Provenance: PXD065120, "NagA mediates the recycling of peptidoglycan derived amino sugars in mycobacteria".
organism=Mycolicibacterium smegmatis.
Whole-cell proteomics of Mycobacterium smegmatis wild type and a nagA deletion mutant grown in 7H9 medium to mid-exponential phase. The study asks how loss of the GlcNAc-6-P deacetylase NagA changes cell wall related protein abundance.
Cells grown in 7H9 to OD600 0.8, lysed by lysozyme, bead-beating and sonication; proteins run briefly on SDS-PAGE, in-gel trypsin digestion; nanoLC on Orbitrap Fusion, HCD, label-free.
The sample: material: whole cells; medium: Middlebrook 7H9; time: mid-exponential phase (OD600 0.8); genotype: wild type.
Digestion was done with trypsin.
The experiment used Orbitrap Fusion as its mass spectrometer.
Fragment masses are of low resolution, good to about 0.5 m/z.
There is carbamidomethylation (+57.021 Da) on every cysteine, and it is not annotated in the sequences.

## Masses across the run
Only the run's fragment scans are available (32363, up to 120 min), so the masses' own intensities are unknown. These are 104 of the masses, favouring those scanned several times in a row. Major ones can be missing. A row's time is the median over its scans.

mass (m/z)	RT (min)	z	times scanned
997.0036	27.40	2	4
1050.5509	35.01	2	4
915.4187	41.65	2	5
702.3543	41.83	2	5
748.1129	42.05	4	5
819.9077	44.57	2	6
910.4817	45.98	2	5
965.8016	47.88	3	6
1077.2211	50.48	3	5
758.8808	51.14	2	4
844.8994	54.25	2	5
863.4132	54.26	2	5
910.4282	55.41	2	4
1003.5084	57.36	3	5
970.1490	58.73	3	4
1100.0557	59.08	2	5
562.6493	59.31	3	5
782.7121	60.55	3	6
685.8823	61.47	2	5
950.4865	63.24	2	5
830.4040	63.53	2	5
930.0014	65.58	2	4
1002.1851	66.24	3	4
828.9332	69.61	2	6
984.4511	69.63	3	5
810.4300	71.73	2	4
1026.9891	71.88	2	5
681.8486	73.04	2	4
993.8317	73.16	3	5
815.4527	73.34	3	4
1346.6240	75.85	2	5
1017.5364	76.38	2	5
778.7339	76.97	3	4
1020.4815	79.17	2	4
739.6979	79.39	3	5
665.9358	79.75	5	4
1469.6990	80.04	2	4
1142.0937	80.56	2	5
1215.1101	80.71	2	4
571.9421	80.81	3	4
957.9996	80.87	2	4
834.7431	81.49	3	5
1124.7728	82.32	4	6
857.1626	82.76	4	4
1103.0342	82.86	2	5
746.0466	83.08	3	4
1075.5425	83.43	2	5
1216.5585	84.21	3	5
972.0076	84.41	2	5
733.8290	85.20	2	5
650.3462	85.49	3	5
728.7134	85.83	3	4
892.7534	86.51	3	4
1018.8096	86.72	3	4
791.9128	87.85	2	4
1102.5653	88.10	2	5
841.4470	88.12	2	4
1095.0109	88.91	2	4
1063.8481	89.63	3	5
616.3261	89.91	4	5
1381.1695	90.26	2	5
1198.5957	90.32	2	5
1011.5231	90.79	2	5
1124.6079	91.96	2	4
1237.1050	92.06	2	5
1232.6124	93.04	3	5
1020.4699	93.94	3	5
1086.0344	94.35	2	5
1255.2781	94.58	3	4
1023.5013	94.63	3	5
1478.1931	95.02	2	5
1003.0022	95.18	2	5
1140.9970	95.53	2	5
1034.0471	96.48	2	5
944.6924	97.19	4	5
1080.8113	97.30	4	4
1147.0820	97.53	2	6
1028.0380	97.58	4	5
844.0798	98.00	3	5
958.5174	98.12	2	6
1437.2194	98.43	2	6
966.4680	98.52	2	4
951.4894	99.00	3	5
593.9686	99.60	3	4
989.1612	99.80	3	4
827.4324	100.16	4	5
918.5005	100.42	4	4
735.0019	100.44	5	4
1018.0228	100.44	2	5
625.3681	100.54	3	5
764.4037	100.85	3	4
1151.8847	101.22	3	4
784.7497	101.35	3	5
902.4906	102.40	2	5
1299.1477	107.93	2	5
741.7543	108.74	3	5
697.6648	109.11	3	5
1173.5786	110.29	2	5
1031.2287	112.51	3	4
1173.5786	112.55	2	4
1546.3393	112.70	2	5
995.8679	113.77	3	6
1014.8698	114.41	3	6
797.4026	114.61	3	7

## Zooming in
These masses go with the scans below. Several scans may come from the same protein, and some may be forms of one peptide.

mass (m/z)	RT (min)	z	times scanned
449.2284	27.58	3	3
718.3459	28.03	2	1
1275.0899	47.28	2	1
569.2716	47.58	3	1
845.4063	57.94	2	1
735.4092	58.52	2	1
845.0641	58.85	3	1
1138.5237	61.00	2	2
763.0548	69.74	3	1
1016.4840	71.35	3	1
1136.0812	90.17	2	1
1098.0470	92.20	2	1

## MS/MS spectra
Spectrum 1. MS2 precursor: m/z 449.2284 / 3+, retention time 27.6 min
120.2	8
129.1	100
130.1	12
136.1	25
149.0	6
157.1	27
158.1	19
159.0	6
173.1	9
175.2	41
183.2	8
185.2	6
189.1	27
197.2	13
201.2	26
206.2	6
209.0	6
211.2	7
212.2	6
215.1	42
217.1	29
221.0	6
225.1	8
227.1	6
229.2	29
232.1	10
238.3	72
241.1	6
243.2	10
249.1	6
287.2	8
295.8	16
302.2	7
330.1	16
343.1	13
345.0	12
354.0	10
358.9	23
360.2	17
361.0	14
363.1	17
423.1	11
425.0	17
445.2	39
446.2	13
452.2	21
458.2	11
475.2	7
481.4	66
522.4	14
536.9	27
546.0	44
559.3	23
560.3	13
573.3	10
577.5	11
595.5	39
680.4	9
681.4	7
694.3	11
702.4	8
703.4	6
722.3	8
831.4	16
Ranked matches:
  GVVEIEEDSRGR, 99%
Matched peaks:
a2 129.1
y4(2+) 238.3
y8(2+) 481.4
y9(2+) 546.0
y2-NH3 215.1
y1 175.2
y10(2+) 595.5
b2 157.1
y7(2+) 425.0
y5(2+) 295.8
y4-NH3 458.2
b11-H2O(2+) 577.5
y5-NH3 573.3
y2 232.1
y6-NH3 702.4
y4 475.2

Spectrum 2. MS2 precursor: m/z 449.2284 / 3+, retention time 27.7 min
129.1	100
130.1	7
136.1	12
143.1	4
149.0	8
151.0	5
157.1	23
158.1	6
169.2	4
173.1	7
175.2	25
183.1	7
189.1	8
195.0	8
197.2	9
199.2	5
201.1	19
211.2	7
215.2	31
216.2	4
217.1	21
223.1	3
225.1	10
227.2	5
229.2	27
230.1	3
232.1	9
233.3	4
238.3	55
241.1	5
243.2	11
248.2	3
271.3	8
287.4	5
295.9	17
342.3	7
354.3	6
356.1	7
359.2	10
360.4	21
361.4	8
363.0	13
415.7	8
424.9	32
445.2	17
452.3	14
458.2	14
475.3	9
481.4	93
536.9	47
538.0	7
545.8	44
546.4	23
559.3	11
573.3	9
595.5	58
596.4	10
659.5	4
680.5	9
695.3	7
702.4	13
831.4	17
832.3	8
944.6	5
Same precursor as scan 1 and at about the same time. Shared peaks include that scan's y1, y2, y4, y5(2+), y7(2+), y8(2+), y9(2+) and y10(2+).
Ranked matches:
  GVVEIEEDSRGR, 99%
Matched peaks:
a2 129.1
y8(2+) 481.4
y10(2+) 595.5
y4(2+) or b3-H2O 238.3
y9-H2O(2+) 536.9
y9(2+) 545.8
y7(2+) 424.9
y2-NH3 215.2
y1 175.2
b2 157.1
y6(2+) 360.4
y5(2+) 295.9
y4-NH3 458.2
y4 475.3
y5-NH3 573.3
y2 232.1
y7-H2O(2+) 415.7

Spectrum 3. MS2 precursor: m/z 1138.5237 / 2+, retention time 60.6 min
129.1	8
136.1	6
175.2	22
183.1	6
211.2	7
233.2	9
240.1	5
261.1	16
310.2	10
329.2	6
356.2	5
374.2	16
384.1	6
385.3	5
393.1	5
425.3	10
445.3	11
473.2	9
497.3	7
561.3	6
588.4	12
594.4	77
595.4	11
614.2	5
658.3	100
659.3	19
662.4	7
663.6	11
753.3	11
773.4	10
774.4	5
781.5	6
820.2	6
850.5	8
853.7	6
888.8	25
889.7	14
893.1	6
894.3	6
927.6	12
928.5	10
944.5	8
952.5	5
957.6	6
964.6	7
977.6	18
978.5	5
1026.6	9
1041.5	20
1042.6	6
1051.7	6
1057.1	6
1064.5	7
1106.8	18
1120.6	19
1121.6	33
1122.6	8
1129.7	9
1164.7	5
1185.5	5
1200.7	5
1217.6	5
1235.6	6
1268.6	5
Ranked matches:
  YPLVDGQGNFGSPGNDPPAAM[+15.9949]R, 99%
Matched peaks:
y6 658.3
y1 175.2
y10 1041.5
y6 M+1 659.3
b2 261.1
b3 374.2
b5 588.4
b9-NH3 or y9-NH3 927.6
a4 445.3
y7 or b7 773.4
b4 473.2
parent-H2O(2+) 1129.7
a2 233.2
y9 or b9 944.5
y21(2+) 1057.1
y10 M+1 1042.6
y5 561.3
b12 1235.6
y3 393.1
y12 1185.5
b3-H2O 356.2
b12-H2O 1217.6

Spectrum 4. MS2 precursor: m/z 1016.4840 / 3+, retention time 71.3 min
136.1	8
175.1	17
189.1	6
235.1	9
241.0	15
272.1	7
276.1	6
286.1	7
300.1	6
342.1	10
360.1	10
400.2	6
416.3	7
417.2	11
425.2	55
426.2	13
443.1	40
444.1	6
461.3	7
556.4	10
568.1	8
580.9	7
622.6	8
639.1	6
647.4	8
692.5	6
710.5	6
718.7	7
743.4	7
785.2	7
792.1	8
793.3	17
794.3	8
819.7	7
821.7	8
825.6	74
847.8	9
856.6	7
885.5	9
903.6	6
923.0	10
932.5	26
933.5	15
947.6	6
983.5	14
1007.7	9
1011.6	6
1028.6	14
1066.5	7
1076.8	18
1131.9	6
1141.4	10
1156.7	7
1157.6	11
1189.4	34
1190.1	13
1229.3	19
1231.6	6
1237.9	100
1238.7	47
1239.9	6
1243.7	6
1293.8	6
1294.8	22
Ranked matches:
  [+42.0106]-TDTTLPPEGEAHDRIEPVDIQQEMQR, 90%
Matched peaks:
y21(2+) 1237.9
y21(3+) 825.6
b4-H2O 443.1
y20(2+) 1189.4
y7 932.5
y20(3+) 793.3
y1 175.1
y7 M+1 933.5
b2-H2O 241.0
y3-NH3 417.2
b5-H2O 556.4
b3 360.1
b3-H2O 342.1
y13(2+) 821.7
b4 461.3
y2-NH3 286.1
y3-H2O 416.3
y12(2+) 743.4
b4-H2O M+1 444.1
y10 1243.7
y15(2+) 947.6

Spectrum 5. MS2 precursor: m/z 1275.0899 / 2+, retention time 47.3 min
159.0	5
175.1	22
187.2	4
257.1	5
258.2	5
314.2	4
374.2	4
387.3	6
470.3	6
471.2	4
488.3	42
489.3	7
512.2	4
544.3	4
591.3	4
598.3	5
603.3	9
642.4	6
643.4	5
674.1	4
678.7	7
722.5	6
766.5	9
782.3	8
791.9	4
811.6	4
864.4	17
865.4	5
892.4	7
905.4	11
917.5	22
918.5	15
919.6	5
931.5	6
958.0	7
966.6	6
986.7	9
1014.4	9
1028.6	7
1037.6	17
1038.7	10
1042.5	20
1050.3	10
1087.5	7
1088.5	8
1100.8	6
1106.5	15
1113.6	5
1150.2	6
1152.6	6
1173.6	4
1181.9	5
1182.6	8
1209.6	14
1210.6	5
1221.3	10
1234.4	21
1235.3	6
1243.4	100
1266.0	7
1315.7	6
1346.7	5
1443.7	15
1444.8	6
Ranked matches:
  SVAETM[+15.9949]GNYHPHGDASIYDTLVR, 99%
Matched peaks:
y4 or b5 488.3
y1 175.1
y9 1037.6
b10 1106.5
y13 1443.7
y11 1209.6
y9 M+1 1038.7
y6 766.5
y5 603.3
b10-H2O 1088.5
y17(2+) 958.0
y8 966.6
y13 M+1 1444.8
y10 1152.6
b5-H2O 470.3
y3 387.3
y13(2+) 722.5
y11 M+1 1210.6
b3 258.2
y2-NH3 257.1
y12 1346.7
b2 187.2

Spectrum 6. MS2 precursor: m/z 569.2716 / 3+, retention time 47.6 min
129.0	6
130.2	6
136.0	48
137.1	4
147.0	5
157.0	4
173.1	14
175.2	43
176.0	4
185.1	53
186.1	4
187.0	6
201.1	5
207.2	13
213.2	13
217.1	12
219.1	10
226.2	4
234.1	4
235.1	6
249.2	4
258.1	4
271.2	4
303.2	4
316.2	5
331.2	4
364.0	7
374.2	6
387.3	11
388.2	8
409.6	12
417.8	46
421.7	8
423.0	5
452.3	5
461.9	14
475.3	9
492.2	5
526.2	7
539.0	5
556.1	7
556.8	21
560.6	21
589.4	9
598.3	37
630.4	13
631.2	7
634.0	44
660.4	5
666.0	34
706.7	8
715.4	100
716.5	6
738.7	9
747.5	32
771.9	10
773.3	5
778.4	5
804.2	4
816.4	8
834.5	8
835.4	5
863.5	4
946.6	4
Ranked matches:
  VLYAM[+15.9949]YDSGFRPDR, 99%
Matched peaks:
a2 185.1
imm Y 136.0
y7(2+) 417.8
y1 175.2
y11(2+) 666.0
y6 or y12(2+) 747.5
y9(2+) 556.8
b2 213.2
y10(2+) 630.4
y3 387.3
y8(2+) 475.3
y12-H2O(2+) 738.7
y7 834.5
b11(2+) 660.4
y7 M+1 835.4

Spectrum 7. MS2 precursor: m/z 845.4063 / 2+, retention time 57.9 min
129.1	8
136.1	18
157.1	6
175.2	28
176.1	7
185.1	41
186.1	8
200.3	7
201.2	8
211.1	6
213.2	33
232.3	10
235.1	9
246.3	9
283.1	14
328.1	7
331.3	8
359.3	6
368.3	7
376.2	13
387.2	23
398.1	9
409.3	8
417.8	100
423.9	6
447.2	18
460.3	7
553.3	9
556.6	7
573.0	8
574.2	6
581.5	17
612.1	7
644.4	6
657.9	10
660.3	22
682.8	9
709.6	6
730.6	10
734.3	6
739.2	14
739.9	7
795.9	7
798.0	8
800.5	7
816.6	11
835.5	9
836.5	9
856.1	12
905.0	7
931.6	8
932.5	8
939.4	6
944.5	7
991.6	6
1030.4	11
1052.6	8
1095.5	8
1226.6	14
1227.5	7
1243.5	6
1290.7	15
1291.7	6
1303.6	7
Compared with scan 6, the neutral mass is about 15.99 Da lighter. The peaks in common include scan 6's b2, y1, y3 and y7(2+). Moved by the same mass, divided by the ion's charge: that scan's y11(2+) to 657.9.
Ranked matches:
  VLYAMYDSGFRPDR, 99%
Matched peaks:
y7(2+) 417.8
a2 185.1
b2 213.2
y1 175.2
y3 387.2
b4 447.2
imm Y 136.1
y10-NH3 1226.6
b3 376.2
y11(2+) 657.9
y9-NH3 1095.5
y8-NH3 932.5
y8-H2O 931.6
b11 1303.6
y13(2+) 795.9
y10-NH3 M+1 1227.5
y10 1243.5
y1-H2O 157.1
b3-NH3 359.3

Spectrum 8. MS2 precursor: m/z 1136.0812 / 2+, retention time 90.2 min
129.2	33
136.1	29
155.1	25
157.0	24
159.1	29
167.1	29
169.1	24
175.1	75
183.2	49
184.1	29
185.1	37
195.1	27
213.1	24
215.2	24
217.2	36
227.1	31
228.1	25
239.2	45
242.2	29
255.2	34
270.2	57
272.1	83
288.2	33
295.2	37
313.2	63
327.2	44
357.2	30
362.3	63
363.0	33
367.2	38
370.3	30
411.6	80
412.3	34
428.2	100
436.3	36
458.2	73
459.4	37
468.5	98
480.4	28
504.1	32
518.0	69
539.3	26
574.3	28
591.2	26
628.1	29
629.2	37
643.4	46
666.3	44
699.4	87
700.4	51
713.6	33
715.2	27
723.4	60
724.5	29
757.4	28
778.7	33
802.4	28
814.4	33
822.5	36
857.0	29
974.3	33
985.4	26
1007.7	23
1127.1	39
Ranked matches:
  HTQLQTSFGANMLSIVDGVPR, 90%
Matched peaks:
y4 428.2
y2 272.1
y1 175.1
b2 239.2
parent-H2O(2+) 1127.1
b3 367.2
b4 480.4
b5-NH3 591.2

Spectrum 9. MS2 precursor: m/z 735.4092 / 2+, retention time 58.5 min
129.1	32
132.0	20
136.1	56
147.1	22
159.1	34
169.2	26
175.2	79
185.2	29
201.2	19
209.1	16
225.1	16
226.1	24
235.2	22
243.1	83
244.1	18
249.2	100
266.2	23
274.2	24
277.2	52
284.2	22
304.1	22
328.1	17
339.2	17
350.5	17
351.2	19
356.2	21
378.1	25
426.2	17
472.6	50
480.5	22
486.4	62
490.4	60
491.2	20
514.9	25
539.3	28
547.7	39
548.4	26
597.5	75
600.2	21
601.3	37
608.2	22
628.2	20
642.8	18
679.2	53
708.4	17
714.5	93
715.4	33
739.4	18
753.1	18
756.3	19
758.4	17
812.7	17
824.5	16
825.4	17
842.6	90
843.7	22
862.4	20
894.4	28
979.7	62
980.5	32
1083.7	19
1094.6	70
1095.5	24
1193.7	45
Ranked matches:
  LYVDHQLDVIVR, 99%
Matched peaks:
a2 249.2
y6 714.5
y7 842.6
y1 175.2
y10(2+) 597.5
y9 1094.6
y8 979.7
y4 486.4
y8(2+) 490.4
imm Y 136.1
y11(2+) 679.2
b2 277.2
y10 1193.7
y9(2+) 547.7
y5 601.3
y6 M+1 715.4
y8 M+1 980.5
y2 274.2
y9 M+1 1095.5
y7 M+1 843.7
b5 628.2
b6 756.3
b6-NH3 739.4
y7-H2O 824.5

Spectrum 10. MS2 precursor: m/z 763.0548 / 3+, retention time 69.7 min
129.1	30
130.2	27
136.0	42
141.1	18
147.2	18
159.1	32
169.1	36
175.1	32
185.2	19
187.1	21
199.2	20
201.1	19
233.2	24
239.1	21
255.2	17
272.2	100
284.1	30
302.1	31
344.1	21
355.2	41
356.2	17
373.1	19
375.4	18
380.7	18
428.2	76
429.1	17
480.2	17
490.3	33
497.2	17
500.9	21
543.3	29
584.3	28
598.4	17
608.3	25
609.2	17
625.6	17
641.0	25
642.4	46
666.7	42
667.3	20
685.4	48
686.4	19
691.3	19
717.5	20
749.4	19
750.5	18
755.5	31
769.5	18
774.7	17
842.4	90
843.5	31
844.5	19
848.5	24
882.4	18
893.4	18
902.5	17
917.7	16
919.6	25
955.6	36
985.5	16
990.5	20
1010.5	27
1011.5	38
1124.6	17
Relative to scan 8, the neutral mass is about 15.99 Da heavier. The peaks in common include scan 8's b2, b4, y1, y2 and y4.
Ranked matches:
  HTQLQTSFGANM[+15.9949]LSIVDGVPR, 99%
Matched peaks:
y2 272.2
y8 842.4
y4 428.2
y6 642.4
b12(2+) 666.7
b6(2+) 355.2
y9 955.6
y1 175.1
y8 M+1 843.5
y7 755.5
y5 543.3
b11-H2O(2+) 584.3
b5 608.3
b2 239.1
b9(2+) 500.9
b6-H2O 691.3
b4 480.2
y2-NH3 255.2
y4 M+1 429.1

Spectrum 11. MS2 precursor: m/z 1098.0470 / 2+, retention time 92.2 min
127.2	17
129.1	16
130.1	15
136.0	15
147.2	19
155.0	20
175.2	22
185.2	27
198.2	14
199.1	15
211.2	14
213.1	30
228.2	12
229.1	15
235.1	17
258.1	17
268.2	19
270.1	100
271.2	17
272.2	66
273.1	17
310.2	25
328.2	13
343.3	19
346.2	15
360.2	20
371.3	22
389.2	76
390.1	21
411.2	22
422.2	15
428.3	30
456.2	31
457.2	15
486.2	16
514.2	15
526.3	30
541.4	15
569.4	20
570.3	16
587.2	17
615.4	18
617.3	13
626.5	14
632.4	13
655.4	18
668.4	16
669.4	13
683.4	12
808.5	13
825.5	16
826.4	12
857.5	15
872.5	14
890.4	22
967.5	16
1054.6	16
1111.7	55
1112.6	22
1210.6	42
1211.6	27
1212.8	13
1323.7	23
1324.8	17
Ranked matches:
  GPDFPTSGLIVGTQGIEDTYK, 99%
Matched peaks:
b3 270.1
a4 389.2
y10 1111.7
y11 1210.6
y4 526.3
y11 M+1 1211.6
y2 310.2
y12 1323.7
y10 M+1 1112.6
y3 411.2
b2 155.0
y1 147.2
y5 655.4
b6 615.4
y12 M+1 1324.8
a2 127.2
a6 587.2
y9 1054.6
y1-H2O 129.1
y7 825.5
a5 486.2
b10-H2O 967.5
b5 514.2
imm Y 136.0
b9 872.5

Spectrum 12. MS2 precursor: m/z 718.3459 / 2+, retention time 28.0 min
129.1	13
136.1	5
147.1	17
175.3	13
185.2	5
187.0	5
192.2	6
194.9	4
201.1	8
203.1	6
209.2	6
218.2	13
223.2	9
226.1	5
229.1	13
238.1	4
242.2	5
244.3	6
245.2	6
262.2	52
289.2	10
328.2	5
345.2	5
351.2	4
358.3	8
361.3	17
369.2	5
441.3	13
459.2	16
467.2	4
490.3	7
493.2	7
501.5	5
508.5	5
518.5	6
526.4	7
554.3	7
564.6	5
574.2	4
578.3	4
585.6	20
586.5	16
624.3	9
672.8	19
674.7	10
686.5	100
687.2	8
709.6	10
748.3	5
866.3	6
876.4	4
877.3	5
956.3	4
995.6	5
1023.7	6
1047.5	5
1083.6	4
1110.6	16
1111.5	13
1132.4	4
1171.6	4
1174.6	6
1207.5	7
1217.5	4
Ranked matches:
  M[+15.9949]RGVVEIEEDSR, 99%
Matched peaks:
y2 262.2
b3 361.3
y1 175.3
parent-H2O(2+) 709.6
b10 1174.6
y2-H2O 244.3
y6 748.3
y7 877.3

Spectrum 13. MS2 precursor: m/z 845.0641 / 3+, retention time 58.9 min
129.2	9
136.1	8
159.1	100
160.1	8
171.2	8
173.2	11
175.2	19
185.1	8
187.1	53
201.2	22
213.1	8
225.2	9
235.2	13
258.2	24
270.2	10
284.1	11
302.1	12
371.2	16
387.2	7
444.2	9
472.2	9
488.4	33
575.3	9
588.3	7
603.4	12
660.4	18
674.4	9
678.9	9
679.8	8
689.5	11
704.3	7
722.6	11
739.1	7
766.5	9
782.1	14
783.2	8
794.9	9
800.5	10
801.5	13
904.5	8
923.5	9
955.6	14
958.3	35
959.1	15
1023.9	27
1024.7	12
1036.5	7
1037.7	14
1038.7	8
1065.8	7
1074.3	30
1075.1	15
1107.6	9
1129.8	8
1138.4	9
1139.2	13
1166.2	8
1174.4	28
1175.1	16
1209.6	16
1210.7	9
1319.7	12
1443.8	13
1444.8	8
Against scan 5, the neutral mass is about 15.99 Da lighter. The peaks in common include scan 5's y1, y5, y6, y9, y11, y13, y13(2+) and y17(2+).
Ranked matches:
  SVAETMGNYHPHGDASIYDTLVR, 99%
Matched peaks:
a2 159.1
b2 187.1
y17(2+) 958.3
y4 488.4
y19(2+) or b20(2+) 1074.3
y21(2+) 1174.4
y18(2+) or b19(2+) 1023.9
b3 258.2
y1 175.2
y11 1209.6
y14-H2O(2+) 782.1
y9 1037.7
y13 1443.8
y5(2+) 302.1
y5 603.4
y13(2+) 722.6
y20(2+) 1138.4
y11 M+1 1210.7
y6 766.5
imm Y 136.1
y9 M+1 1038.7
y13 M+1 1444.8

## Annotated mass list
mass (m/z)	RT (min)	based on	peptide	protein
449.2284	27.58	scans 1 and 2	GVVEIEEDSRGR	gyrA
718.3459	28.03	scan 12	M[+15.9949]RGVVEIEEDSR	gyrA
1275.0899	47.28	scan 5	SVAETM[+15.9949]GNYHPHGDASIYDTLVR	gyrA
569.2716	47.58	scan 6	VLYAM[+15.9949]YDSGFRPDR	gyrA
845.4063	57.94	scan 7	VLYAMYDSGFRPDR	gyrA
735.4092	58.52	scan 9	LYVDHQLDVIVR	gyrA
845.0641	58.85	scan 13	SVAETMGNYHPHGDASIYDTLVR	gyrA
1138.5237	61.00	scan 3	YPLVDGQGNFGSPGNDPPAAM[+15.9949]R	gyrA
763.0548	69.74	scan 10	HTQLQTSFGANM[+15.9949]LSIVDGVPR	gyrA
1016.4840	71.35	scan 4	[+42.0106]-TDTTLPPEGEAHDRIEPVDIQQEMQR	gyrA
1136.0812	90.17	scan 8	HTQLQTSFGANMLSIVDGVPR	gyrA
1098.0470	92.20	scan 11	GPDFPTSGLIVGTQGIEDTYK	gyrA

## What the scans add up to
- Scans 1, 2, 3, 4, 5, 6, 7, 8, 9, 10, 11, 12 and 13: 9 peptides of DNA gyrase subunit A (gyrA, P48354). These scans cover residues 2-27, 56-69, 77-99, 108-129, 226-246, 254-267, 335-355 and 365-376 of its 842 residues.